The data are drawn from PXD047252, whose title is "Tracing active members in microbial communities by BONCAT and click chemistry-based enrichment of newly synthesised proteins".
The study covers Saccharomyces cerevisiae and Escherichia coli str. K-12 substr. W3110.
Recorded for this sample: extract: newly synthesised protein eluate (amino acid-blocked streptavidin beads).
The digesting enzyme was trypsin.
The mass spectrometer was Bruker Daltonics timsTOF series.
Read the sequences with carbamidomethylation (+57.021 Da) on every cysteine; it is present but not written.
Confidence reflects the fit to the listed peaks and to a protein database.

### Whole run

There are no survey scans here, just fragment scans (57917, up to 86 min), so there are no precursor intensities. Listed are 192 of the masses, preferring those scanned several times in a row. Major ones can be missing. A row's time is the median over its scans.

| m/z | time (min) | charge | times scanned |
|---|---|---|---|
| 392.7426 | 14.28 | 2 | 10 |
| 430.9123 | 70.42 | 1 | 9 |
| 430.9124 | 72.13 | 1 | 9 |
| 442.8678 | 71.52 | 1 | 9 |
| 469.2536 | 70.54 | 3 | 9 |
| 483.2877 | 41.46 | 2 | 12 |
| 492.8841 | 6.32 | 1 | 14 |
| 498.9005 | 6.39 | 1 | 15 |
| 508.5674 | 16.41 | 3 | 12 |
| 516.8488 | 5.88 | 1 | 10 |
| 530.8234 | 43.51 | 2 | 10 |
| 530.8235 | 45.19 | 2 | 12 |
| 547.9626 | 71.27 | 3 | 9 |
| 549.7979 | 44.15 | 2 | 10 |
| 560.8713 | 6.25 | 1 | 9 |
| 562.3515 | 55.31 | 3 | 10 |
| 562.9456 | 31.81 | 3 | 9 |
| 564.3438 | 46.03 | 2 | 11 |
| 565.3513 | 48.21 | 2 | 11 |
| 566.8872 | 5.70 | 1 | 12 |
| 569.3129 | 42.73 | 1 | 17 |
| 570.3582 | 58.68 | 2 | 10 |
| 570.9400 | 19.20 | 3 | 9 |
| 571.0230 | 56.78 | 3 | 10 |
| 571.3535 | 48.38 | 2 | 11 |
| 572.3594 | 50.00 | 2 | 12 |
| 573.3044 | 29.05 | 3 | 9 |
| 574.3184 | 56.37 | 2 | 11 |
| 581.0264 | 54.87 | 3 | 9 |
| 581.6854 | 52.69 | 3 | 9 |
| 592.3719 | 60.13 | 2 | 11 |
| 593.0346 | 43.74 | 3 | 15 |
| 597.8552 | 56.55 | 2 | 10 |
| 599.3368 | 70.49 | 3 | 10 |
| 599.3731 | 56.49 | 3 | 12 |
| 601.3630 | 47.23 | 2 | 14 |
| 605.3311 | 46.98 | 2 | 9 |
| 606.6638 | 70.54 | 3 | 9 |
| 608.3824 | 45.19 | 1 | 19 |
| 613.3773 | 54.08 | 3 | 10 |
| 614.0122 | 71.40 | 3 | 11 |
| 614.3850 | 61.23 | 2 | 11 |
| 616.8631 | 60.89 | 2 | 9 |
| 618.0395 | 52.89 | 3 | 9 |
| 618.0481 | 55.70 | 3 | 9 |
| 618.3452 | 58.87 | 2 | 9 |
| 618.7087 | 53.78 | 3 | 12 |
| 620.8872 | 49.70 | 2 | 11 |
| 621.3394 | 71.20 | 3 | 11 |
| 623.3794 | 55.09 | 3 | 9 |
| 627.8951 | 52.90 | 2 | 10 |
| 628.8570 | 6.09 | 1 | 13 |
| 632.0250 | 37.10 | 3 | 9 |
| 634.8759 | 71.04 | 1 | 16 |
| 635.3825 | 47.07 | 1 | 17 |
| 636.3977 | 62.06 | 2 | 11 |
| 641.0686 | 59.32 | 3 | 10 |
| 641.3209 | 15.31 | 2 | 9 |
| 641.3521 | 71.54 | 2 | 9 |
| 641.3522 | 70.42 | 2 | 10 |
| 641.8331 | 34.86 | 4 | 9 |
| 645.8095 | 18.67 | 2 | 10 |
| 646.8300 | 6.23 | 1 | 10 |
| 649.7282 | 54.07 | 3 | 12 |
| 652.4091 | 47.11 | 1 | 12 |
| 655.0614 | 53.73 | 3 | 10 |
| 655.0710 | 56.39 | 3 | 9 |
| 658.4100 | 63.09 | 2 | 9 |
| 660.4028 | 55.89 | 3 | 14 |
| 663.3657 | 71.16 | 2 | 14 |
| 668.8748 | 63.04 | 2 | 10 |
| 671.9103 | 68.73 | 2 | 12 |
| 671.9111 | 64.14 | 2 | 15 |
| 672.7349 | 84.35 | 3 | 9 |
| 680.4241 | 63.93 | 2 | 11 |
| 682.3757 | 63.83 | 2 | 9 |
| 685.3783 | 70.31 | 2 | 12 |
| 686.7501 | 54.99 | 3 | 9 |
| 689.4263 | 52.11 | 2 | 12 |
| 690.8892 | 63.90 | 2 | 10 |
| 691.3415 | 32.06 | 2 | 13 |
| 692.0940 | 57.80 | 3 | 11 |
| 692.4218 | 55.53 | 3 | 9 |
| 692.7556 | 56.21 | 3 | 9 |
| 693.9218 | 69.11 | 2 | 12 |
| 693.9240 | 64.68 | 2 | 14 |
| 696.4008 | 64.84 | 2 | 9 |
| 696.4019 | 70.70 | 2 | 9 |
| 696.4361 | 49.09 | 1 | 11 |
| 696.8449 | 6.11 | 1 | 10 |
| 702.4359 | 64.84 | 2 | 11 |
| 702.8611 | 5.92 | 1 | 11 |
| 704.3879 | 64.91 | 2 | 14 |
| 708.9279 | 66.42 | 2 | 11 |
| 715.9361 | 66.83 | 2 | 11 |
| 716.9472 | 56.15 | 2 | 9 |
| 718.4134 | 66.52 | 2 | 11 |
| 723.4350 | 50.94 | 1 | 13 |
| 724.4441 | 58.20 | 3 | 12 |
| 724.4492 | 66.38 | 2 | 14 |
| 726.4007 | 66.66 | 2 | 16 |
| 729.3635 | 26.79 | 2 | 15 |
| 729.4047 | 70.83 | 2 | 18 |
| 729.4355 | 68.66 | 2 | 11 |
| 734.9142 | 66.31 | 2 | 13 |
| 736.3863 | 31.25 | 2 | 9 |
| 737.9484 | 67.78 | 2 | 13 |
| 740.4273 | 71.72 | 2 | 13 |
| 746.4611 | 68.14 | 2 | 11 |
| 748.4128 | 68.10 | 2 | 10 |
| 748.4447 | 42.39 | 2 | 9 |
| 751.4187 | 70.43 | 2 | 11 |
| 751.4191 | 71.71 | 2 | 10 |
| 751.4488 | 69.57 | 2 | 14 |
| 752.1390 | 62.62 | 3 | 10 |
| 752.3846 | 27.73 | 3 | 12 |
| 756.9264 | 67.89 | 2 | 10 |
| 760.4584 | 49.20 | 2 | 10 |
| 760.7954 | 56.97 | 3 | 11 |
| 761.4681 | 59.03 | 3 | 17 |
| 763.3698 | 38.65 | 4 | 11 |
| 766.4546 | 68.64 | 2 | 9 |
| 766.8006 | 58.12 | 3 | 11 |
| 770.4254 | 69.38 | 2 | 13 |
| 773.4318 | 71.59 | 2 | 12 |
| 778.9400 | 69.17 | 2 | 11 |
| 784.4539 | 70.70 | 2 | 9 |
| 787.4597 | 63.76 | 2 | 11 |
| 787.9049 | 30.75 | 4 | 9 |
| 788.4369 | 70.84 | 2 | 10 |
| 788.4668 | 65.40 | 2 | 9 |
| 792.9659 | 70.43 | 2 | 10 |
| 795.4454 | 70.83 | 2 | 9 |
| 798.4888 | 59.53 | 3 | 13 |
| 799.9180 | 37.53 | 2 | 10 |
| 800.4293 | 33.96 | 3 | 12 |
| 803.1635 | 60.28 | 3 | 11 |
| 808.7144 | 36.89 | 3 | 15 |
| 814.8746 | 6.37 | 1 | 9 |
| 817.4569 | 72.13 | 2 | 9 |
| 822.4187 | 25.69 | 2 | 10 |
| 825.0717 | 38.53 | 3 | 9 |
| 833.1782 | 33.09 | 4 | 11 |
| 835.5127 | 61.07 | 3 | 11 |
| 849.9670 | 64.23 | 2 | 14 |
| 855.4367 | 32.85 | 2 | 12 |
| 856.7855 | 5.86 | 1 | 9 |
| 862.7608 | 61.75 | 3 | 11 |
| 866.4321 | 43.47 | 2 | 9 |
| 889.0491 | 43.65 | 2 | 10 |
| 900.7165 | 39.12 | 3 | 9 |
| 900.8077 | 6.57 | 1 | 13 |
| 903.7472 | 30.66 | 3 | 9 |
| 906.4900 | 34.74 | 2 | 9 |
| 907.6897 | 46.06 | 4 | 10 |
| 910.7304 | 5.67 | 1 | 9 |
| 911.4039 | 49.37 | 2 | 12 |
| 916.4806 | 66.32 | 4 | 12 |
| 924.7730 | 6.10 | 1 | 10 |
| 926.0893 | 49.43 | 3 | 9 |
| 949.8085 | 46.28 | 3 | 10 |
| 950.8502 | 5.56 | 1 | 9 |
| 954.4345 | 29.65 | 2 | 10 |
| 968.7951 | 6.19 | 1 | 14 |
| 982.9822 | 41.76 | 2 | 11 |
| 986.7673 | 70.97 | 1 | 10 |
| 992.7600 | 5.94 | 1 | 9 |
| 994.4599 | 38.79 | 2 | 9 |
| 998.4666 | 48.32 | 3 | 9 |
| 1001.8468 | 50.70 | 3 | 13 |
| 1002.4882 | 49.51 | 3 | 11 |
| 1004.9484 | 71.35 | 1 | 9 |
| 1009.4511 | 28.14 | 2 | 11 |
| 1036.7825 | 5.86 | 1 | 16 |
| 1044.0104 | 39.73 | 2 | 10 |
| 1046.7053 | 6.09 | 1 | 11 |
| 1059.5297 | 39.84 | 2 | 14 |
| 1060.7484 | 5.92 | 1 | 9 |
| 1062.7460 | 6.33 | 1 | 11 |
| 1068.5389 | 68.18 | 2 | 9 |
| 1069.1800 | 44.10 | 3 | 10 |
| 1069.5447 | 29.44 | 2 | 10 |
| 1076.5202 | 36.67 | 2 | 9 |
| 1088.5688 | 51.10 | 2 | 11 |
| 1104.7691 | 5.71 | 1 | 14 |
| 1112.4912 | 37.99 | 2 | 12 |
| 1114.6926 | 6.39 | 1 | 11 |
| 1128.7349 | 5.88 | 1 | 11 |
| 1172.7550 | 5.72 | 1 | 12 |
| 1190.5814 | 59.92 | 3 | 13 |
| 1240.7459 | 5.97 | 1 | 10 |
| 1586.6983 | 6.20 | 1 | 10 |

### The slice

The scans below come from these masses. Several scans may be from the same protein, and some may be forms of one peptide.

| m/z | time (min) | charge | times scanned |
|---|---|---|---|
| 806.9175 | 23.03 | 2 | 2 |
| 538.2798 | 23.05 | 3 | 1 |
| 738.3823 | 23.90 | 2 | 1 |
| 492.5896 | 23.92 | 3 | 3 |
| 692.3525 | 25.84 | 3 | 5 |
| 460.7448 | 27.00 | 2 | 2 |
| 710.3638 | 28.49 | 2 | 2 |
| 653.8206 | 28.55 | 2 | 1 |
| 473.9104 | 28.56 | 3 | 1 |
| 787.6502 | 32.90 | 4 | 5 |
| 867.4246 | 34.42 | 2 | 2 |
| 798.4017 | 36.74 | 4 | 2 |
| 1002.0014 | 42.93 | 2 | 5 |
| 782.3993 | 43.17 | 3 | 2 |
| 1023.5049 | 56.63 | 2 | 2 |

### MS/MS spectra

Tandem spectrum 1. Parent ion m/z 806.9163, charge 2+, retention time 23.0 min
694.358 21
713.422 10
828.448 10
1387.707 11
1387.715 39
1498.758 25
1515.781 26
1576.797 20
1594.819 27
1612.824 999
Sequence: PQESGGTKDITGGLPR
Estimated probability: 90%
Matched peaks: 694.36 (y14 2+), 713.42 (y7), 828.45 (y8), 1387.72 (y14), 1498.76 (y15-NH3), 1515.78 (y15), 1612.82 (precursor)

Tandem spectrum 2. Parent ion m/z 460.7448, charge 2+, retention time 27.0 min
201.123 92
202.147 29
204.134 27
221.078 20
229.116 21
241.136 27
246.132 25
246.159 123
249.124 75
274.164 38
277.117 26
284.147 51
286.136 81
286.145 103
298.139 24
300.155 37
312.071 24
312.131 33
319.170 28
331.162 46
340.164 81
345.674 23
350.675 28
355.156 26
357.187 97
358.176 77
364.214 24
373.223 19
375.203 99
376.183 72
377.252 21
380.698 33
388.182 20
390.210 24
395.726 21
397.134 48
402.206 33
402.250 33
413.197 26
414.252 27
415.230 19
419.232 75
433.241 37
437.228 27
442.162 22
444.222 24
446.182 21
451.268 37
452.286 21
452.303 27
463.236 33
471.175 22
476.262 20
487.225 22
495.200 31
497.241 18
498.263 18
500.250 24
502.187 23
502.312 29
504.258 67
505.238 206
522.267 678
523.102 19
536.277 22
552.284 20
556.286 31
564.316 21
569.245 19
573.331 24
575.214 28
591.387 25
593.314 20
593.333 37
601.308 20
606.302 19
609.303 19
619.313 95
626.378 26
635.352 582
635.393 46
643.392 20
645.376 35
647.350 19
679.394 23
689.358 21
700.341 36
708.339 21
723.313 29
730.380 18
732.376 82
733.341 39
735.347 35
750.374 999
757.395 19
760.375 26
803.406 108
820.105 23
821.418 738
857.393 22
Sequence: VADLFEAR
Estimated probability: 99%
Matched peaks: 246.16 (y2), 249.12 (FE-CO internal), 277.12 (FE internal), 286.14 (b3), 300.16 (ADL internal), 357.19 (y3-H2O), 358.18 (y3-NH3), 375.20 (y3), 402.21 (y7-H2O 2+), 504.26 (y4-H2O), 505.24 (y4-NH3), 522.27 (y4), 635.35 (y5), 732.38 (y6-H2O), 733.34 (y6-NH3), 750.37 (y6), 803.41 (y7-H2O), 821.42 (y7)

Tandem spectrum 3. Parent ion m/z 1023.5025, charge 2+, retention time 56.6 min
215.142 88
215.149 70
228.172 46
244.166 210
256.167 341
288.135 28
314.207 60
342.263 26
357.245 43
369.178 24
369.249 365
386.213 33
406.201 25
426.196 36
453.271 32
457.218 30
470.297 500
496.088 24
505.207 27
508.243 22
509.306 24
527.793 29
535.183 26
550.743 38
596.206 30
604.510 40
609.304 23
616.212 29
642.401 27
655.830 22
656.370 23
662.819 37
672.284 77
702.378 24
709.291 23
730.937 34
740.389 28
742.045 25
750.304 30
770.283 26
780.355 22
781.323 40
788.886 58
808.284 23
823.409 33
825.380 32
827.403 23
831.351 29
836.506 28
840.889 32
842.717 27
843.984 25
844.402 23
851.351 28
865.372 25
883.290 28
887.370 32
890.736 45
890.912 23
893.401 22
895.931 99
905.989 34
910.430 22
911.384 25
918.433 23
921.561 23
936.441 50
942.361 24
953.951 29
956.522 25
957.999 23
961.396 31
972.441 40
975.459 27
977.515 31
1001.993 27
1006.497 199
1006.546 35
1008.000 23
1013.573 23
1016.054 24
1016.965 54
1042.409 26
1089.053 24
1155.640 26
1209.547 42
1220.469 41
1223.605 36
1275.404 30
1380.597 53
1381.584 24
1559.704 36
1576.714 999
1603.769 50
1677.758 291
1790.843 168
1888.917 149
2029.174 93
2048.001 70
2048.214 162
Sequence: [Carbamyl]-LVITPVDGSDPYEEMIPK
Estimated probability: 40%
Matched peaks: 228.17 (a2), 244.17 (y2), 256.17 (b2), 314.21 (VIT internal), 357.25 (y3), 369.18 (PVDG internal), 369.25 (b3), 470.30 (b4), 780.36 (y14-NH3 2+), 895.93 (y16 2+), 1006.50 (y8), 1380.60 (y12), 1559.70 (y14-NH3), 1576.71 (y14), 1677.76 (y15), 1790.84 (y16)

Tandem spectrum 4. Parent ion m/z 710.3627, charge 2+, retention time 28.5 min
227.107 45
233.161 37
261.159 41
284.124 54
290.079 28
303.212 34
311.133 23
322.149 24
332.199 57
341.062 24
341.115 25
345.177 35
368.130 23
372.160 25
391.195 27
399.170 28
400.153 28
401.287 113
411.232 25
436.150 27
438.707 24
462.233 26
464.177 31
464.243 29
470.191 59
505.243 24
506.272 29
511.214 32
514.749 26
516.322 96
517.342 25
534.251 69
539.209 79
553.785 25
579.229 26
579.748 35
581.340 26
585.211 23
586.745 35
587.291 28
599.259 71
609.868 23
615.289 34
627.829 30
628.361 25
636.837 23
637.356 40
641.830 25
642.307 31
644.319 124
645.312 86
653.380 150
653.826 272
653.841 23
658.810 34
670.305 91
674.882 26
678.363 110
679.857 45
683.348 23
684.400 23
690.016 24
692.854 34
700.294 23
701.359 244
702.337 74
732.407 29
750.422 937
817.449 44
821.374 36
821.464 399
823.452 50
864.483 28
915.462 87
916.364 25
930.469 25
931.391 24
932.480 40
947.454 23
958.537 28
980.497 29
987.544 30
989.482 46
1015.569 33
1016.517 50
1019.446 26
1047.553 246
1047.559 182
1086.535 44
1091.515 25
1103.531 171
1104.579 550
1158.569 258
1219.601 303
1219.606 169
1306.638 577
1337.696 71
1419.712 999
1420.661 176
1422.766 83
Sequence: ISDGPEAPHDILR
Estimated probability: 99%
Matched peaks: 284.12 (GPE internal), 401.29 (y3), 411.23 (y7 2+), 599.26 (b6), 642.31 (a7), 645.31 (y12-NH3 2+), 653.38 (y5), 653.83 (y12 2+), 670.31 (b7), 701.36 (precursor-H2O 2+), 732.41 (y6-H2O), 750.42 (y6), 821.46 (y7), 1019.45 (b10), 1047.56 (y9), 1104.58 (y10), 1219.61 (y11), 1306.64 (y12)

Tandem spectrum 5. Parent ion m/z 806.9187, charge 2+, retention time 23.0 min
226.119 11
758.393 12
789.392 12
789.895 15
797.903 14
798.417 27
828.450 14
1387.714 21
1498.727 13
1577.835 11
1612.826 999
Sequence: PQESGGTKDITGGLPR
Estimated probability: 60%
Matched peaks: 226.12 (b2), 758.39 (y15 2+), 797.90 (precursor-H2O 2+), 798.42 (precursor-NH3 2+), 828.45 (y8), 1387.71 (y14), 1498.73 (y15-NH3), 1612.83 (precursor)

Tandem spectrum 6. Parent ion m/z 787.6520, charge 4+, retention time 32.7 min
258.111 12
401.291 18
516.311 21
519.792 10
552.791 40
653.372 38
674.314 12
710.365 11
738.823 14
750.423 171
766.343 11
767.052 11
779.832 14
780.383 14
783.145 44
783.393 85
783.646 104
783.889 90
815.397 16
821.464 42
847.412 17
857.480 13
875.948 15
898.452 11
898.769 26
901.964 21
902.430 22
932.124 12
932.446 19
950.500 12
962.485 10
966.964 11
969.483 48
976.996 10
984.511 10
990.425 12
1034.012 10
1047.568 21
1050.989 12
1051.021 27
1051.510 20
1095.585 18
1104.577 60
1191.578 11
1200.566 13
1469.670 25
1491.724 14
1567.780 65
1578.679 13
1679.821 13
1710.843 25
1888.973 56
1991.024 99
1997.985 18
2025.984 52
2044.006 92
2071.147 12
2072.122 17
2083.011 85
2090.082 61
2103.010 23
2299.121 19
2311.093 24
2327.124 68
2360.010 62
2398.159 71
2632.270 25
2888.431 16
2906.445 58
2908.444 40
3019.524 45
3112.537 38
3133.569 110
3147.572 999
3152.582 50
Against scan 4, the neutral mass is about 1727.87 Da heavier. The peaks in common include that scan's y3, y5, y6, y7, y9 and y10. Moved by the same mass: that scan's b6 to 2327.12 (b21 here), b7 to 2398.16 (b22 here).
Sequence: QLNVFEGERVERGDVISDGPEAPHDILR
Estimated probability: 90%
Matched peaks: 401.29 (y3), 516.31 (y4), 552.79 (y10 2+), 653.37 (y5), 710.37 (y13 2+), 750.42 (y6), 783.15 (precursor-H2O 4+), 783.39 (precursor-NH3 4+), 783.65 (precursor-NH3 4+ M+1), 783.89 (precursor-NH3 4+ M+2), 815.40 (b14 2+), 821.46 (y7), 898.45 (y24 3+), 950.50 (y8), 969.48 (y26 3+), 1047.57 (y9), 1051.02 (b19 2+), 1104.58 (y10), 1710.84 (b15-H2O), 2025.98 (b18-H2O), 2044.01 (b18), 2083.01 (b19-H2O), 2299.12 (a21), 2327.12 (b21), 2398.16 (b22), 2632.27 (b24), 2888.43 (y26-H2O), 2906.45 (y26), 3019.52 (y27), 3147.57 (precursor)

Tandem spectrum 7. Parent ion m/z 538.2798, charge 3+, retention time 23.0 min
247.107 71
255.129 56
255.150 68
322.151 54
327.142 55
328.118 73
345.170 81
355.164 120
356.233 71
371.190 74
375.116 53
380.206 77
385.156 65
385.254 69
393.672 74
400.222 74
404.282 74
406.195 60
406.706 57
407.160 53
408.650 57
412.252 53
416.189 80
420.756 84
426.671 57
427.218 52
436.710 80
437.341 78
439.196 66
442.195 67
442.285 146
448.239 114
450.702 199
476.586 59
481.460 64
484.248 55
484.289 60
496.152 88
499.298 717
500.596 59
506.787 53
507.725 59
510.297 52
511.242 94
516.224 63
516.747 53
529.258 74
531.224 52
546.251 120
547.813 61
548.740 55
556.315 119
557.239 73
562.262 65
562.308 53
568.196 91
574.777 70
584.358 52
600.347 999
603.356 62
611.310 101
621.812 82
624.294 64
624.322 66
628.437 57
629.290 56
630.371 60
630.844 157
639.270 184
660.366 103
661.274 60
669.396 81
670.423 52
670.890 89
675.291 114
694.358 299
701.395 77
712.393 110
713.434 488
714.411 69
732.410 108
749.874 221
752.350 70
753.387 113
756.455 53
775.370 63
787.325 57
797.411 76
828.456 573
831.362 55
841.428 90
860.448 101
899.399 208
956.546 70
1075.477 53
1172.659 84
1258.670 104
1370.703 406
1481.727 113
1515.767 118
The same neutral mass as scan 1, at another charge and at about the same time. Recurring here: that scan's y7, y8, y14 2+ and y15.
Sequence: PQESGGTKDITGGLPR
Estimated probability: 99%
Matched peaks: 255.15 (y2-NH3), 355.16 (b3), 385.25 (y3), 442.20 (b4), 442.29 (y4), 450.70 (b9 2+), 499.30 (y5), 600.35 (y6), 639.27 (b7-H2O), 694.36 (y14 2+), 713.43 (y7), 749.87 (y15-NH3 2+), 828.46 (y8), 956.55 (y9), 1258.67 (y13), 1370.70 (y14-NH3), 1515.77 (y15)

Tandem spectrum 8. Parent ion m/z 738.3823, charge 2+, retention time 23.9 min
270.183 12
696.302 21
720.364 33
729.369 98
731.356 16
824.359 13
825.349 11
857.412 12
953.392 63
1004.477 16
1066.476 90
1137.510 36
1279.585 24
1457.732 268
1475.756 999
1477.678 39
Sequence: QLNVFEGERVER
Estimated probability: 60%
Matched peaks: 729.37 (precursor-H2O 2+), 857.41 (y7-NH3), 1004.48 (y8-NH3), 1475.76 (precursor)
Further peaks fit a co-eluting peptide: VVAAAIEQNYDER, charge 2, m/z 739.36; its peaks: 270.18 (b3), 824.36 (y6), 953.39 (y7), 1066.48 (y8), 1137.51 (y9), 1279.59 (y11)

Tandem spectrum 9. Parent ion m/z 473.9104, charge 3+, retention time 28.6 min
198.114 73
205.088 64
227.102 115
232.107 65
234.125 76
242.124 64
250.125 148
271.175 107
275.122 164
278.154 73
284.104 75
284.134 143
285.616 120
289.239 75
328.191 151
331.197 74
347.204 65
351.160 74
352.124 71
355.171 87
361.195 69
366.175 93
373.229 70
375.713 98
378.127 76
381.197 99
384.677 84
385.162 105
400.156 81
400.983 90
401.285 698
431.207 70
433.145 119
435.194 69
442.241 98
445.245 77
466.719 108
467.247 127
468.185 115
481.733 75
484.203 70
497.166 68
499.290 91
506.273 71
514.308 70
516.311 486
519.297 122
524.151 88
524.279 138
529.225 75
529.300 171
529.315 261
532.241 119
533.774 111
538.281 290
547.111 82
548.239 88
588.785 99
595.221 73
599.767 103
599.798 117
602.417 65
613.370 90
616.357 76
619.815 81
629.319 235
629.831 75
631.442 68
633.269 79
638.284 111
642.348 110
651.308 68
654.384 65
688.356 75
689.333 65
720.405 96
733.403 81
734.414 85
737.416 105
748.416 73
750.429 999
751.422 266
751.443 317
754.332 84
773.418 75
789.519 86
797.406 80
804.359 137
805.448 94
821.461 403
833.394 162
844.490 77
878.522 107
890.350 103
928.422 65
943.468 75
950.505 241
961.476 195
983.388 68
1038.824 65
Same neutral mass as scan 4, at another charge and at about the same time. The peaks in common include scan 4's y3, y6 and y7.
Sequence: ISDGPEAPHDILR
Estimated probability: 99%
Matched peaks: 271.18 (y2-NH3), 366.18 (HDI internal), 375.71 (y6 2+), 401.29 (y3), 435.19 (EAPH internal), 467.25 (y8-NH3 2+), 499.29 (y4-NH3), 516.31 (y4), 524.28 (y9 2+), 733.40 (y6-NH3), 750.43 (y6), 821.46 (y7), 950.51 (y8)

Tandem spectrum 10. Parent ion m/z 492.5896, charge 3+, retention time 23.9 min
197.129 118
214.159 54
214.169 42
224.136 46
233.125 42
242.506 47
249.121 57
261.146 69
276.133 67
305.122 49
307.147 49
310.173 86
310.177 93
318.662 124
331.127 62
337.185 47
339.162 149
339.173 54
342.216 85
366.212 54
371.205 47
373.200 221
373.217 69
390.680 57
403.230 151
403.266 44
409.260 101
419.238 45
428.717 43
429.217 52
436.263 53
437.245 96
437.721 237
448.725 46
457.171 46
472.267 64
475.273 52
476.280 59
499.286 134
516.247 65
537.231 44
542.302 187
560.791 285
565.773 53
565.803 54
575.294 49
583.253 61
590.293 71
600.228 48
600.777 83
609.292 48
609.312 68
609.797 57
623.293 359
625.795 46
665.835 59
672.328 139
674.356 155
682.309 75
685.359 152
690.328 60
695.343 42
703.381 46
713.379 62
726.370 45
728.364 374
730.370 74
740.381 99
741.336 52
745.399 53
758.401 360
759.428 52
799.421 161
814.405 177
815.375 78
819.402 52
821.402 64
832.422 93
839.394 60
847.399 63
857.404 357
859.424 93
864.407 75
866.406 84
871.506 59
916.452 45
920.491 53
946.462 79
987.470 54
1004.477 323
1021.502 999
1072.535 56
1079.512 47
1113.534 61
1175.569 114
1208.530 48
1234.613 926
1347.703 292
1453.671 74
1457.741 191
Sequence: QLNVFEGERVER
Estimated probability: 99%
Matched peaks: 224.14 (b2-H2O), 339.16 (b3-NH3), 373.20 (y6 2+), 403.23 (y3), 428.72 (y7-H2O 2+), 429.22 (y7-NH3 2+), 437.25 (b4-H2O), 437.72 (y7 2+), 542.30 (y4-NH3), 560.79 (y9 2+), 609.29 (y10-NH3 2+), 609.80 (y10-NH3 2+ M+1), 665.84 (y11-NH3 2+), 674.36 (y11 2+), 728.36 (y6-NH3), 745.40 (y6), 857.40 (y7-NH3), 1004.48 (y8-NH3), 1021.50 (y8), 1234.61 (y10), 1347.70 (y11)

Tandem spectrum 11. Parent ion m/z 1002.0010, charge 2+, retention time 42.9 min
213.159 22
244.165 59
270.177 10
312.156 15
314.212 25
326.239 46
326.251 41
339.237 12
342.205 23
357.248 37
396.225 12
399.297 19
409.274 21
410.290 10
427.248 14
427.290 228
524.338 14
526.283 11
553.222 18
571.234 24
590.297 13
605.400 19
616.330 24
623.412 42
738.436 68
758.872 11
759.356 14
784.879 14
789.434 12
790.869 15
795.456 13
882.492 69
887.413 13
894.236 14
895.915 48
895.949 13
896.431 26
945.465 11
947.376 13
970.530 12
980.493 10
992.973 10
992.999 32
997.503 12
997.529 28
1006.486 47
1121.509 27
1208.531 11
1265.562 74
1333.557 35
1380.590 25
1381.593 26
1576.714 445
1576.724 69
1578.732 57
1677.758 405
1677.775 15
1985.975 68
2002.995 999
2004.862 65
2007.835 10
Sequence: LVITPVDGSDPYEEMIPK
Estimated probability: 99%
Matched peaks: 213.16 (b2), 244.17 (y2), 312.16 (PVD internal), 326.24 (b3), 339.24 (y3-H2O), 357.25 (y3), 399.30 (a4), 409.27 (b4-H2O), 427.29 (b4), 524.34 (b5), 571.23 (PVDGSD internal), 605.40 (b6-H2O), 623.41 (b6), 738.44 (b7), 795.46 (b8), 882.49 (b9), 887.41 (y16-NH3 2+), 895.92 (y16 2+), 945.47 (y17 2+), 993.00 (precursor-H2O 2+), 997.53 (b10), 1006.49 (y8), 1121.51 (y9), 1208.53 (y10), 1265.56 (y11), 1380.59 (y12), 1381.59 (y12 M+1), 1576.72 (y14), 1677.78 (y15), 2003.00 (precursor)

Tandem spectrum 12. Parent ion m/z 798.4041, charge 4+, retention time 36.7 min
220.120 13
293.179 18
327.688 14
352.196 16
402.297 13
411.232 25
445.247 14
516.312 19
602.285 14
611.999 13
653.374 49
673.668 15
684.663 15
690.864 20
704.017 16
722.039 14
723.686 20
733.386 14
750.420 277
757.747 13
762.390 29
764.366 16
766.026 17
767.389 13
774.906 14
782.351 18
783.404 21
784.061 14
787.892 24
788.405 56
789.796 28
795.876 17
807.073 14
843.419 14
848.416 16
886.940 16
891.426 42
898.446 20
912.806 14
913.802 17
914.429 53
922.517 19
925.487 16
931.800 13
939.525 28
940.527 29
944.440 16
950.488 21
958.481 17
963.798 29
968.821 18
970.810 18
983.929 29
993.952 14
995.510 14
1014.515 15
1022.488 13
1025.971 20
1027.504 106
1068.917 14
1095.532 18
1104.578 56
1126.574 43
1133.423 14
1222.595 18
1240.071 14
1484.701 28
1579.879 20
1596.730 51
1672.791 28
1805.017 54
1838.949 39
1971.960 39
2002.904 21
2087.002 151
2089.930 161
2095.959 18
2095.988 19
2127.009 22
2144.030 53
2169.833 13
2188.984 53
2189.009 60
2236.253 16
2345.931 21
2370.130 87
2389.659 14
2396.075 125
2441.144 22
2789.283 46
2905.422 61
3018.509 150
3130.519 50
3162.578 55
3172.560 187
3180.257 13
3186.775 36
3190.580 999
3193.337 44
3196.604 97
Sequence: [Carbamyl]-QLNVFEGERVERGDVISDGPEAPHDILR
Estimated probability: 35%
Matched peaks: 411.23 (y7 2+), 516.31 (y4), 653.37 (y5), 733.39 (y6-NH3), 750.42 (y6), 898.45 (y24 3+), 950.49 (y8), 1104.58 (y10), 1672.79 (b14), 1971.96 (b17), 2087.00 (b18), 2127.01 (b19-NH3), 2144.03 (b19), 2370.13 (b21), 2441.14 (b22), 3190.58 (precursor)

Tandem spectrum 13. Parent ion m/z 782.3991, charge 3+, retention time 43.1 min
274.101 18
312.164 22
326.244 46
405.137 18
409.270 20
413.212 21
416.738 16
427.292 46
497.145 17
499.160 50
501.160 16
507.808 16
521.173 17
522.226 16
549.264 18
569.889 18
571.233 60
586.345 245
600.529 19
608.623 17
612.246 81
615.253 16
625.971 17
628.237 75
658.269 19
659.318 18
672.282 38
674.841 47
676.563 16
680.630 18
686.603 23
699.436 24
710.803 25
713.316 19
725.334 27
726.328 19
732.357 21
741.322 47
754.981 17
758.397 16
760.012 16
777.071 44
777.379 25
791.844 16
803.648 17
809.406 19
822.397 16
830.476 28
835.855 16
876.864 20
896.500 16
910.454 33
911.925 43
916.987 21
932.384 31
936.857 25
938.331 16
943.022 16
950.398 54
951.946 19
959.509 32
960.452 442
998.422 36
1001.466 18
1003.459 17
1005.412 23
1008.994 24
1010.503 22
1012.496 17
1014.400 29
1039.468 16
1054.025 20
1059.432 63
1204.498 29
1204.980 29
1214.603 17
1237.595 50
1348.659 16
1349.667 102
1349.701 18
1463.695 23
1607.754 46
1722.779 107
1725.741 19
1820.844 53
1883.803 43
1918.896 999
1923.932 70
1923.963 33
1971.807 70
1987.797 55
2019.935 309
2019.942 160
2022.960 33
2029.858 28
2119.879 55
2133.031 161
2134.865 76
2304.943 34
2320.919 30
Compared with scan 11, this peptide measures about 342.19 Da heavier. Shared peaks include that scan's b3 and b4. Shifted by that mass: that scan's y2 to 586.35 (y4 here), y3 to 699.44 (y5 here), y8 to 1348.66 (y10 here), y9 to 1463.70 (y11 here), y11 to 1607.75 (y13 here).
Sequence: LVITPVDGSDPYEEMIPKWR
Estimated probability: 99%
Matched peaks: 326.24 (b3), 427.29 (b4), 571.23 (PVDGSD internal), 586.35 (y4), 674.84 (y10 2+), 699.44 (y5), 732.36 (y11 2+), 830.48 (y6), 959.51 (y7), 1001.47 (y17-H2O 2+), 1348.66 (y10), 1463.70 (y11), 1607.75 (y13), 1722.78 (y14), 1918.90 (y16), 2019.94 (y17), 2133.03 (y18)

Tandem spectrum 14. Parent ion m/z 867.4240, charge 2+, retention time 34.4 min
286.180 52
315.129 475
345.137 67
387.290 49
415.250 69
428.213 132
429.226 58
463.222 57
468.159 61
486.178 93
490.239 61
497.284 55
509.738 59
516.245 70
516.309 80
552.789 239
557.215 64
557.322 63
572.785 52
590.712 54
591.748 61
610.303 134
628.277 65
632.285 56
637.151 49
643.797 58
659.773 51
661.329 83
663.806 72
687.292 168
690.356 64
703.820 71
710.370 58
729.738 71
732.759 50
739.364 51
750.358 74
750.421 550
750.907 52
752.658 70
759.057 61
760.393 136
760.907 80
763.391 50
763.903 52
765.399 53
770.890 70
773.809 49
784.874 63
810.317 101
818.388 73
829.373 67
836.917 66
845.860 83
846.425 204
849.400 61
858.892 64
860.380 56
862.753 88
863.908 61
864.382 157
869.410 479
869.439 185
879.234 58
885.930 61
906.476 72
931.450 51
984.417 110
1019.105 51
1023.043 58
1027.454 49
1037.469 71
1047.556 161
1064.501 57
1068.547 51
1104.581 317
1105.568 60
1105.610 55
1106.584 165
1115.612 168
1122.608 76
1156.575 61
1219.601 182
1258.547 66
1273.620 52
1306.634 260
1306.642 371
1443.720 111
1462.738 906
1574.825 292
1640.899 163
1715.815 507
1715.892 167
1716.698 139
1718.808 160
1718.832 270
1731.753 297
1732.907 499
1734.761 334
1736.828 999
Sequence: [Carbamyl]-GDVISDGPEAPHDILR
Estimated probability: 35%
Matched peaks: 315.13 (b3), 428.21 (b4), 516.31 (y4), 552.79 (y10 2+), 610.30 (y11 2+), 687.29 (b7), 710.37 (y13 2+), 750.42 (y6), 750.91 (y14-H2O 2+), 984.42 (b10), 1047.56 (y9), 1104.58 (y10), 1219.60 (y11), 1306.64 (y12)

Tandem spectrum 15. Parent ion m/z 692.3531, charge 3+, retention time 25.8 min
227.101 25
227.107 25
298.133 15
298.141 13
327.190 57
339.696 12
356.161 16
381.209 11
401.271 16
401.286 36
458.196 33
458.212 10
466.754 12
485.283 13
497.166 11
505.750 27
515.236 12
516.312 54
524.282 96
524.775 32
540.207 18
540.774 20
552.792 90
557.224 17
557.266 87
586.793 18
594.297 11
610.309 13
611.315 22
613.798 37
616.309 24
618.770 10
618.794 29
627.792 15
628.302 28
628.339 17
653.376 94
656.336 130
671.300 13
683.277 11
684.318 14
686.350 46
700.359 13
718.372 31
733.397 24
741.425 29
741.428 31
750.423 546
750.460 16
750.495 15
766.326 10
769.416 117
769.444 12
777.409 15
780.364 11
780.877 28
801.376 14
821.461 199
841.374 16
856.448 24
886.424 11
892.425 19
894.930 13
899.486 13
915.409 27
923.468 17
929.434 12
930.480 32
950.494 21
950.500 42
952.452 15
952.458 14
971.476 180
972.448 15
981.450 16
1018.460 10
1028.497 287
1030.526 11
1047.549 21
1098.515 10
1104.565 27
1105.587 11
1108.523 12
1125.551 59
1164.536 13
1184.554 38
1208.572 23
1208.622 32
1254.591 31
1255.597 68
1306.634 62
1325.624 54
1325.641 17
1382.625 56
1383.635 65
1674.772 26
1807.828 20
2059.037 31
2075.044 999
Against scan 4, this peptide measures about 655.33 Da heavier. Recurring here: that scan's y3, y5, y6, y7, y9, y10 and y12. Moved by the same mass: scan 4's b6 to 1254.59 (b12 here), b7 to 1325.64 (b13 here), b10 to 1674.77 (b16 here).
Sequence: VERGDVISDGPEAPHDILR
Estimated probability: 99%
Matched peaks: 227.10 (PE internal), 298.14 (PEA internal), 327.19 (y5 2+), 401.29 (y3), 458.20 (ERGD internal), 466.75 (y8-H2O 2+), 505.75 (b10-H2O 2+), 516.31 (y4), 524.28 (y9 2+), 552.79 (y10 2+), 557.27 (b5), 610.31 (y11 2+), 618.79 (b12-H2O 2+), 628.34 (a6), 653.38 (y5), 656.34 (b6), 686.35 (precursor-H2O 3+), 733.40 (y6-NH3), 741.43 (a7), 750.42 (y6), 769.42 (b7), 821.46 (y7), 856.45 (b8), 950.50 (y8), 971.48 (b9), 1028.50 (b10), 1030.53 (y9-NH3), 1047.55 (y9), 1104.57 (y10), 1108.52 (b11-NH3), 1125.55 (b11), 1254.59 (b12), 1306.63 (y12), 1325.64 (b13), 1674.77 (b16), 2075.04 (precursor)

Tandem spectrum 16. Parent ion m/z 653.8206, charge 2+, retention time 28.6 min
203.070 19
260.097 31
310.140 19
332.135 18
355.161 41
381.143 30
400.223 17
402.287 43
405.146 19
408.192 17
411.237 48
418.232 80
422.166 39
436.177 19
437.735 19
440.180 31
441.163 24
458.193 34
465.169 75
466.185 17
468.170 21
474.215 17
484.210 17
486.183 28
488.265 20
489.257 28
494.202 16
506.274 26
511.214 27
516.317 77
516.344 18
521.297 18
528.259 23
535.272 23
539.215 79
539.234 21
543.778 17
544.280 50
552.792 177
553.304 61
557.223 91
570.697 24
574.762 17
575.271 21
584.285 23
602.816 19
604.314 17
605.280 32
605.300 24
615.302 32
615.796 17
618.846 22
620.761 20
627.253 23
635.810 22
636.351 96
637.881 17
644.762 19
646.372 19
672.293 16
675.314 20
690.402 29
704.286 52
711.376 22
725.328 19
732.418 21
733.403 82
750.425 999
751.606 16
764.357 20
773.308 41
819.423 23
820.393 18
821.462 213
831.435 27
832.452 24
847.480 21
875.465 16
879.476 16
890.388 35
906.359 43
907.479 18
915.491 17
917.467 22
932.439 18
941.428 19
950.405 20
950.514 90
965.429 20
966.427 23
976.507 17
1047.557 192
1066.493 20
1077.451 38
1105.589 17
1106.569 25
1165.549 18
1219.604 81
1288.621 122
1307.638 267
Relative to scan 9, the neutral mass is about 113.08 Da lighter. Recurring here: that scan's y4, y6, y7 and y8.
Sequence: SDGPEAPHDILR
Estimated probability: 99%
Matched peaks: 203.07 (b2), 355.16 (GPEA internal), 411.24 (y7 2+), 468.17 (b5-H2O), 486.18 (b5), 516.32 (y4), 539.22 (b6-H2O), 544.28 (y10-NH3 2+), 552.79 (y10 2+), 557.22 (b6), 636.35 (y5-NH3), 732.42 (y6-H2O), 733.40 (y6-NH3), 750.43 (y6), 821.46 (y7), 906.36 (b9), 950.51 (y8), 1047.56 (y9), 1219.60 (y11)

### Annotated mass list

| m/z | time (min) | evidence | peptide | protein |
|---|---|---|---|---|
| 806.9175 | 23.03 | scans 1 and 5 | PQESGGTKDITGGLPR | rpoC |
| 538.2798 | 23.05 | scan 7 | PQESGGTKDITGGLPR | rpoC |
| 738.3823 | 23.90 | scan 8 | QLNVFEGERVER (uncertain) | rpoC, if the peptide is right |
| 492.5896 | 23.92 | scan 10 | QLNVFEGERVER | rpoC |
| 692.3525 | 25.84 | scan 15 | VERGDVISDGPEAPHDILR | rpoC |
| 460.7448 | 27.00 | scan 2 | VADLFEAR | rpoC |
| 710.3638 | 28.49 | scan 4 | ISDGPEAPHDILR | rpoC |
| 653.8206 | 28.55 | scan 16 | SDGPEAPHDILR | rpoC |
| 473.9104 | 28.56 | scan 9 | ISDGPEAPHDILR | rpoC |
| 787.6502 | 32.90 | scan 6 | QLNVFEGERVERGDVISDGPEAPHDILR | rpoC |
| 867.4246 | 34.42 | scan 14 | [Carbamyl]-GDVISDGPEAPHDILR (only a guess) | rpoC, if the peptide is right |
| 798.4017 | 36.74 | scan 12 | [Carbamyl]-QLNVFEGERVERGDVISDGPEAPHDILR (only a guess) | rpoC, if the peptide is right |
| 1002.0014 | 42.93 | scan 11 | LVITPVDGSDPYEEMIPK | rpoC |
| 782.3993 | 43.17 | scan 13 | LVITPVDGSDPYEEMIPKWR | rpoC |
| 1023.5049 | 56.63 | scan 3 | [Carbamyl]-LVITPVDGSDPYEEMIPK (only a guess) | rpoC, if the peptide is right |

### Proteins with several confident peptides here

- Scans 1, 2, 4, 6, 7, 9, 10, 11, 13, 15 and 16: 9 peptides of DNA-directed RNA polymerase subunit beta' (rpoC, P0A8T8). These scans cover residues 1125-1148 and 1175-1222 of its 1407 residues. Scans 3, 5, 8, 12 and 14 may belong here too.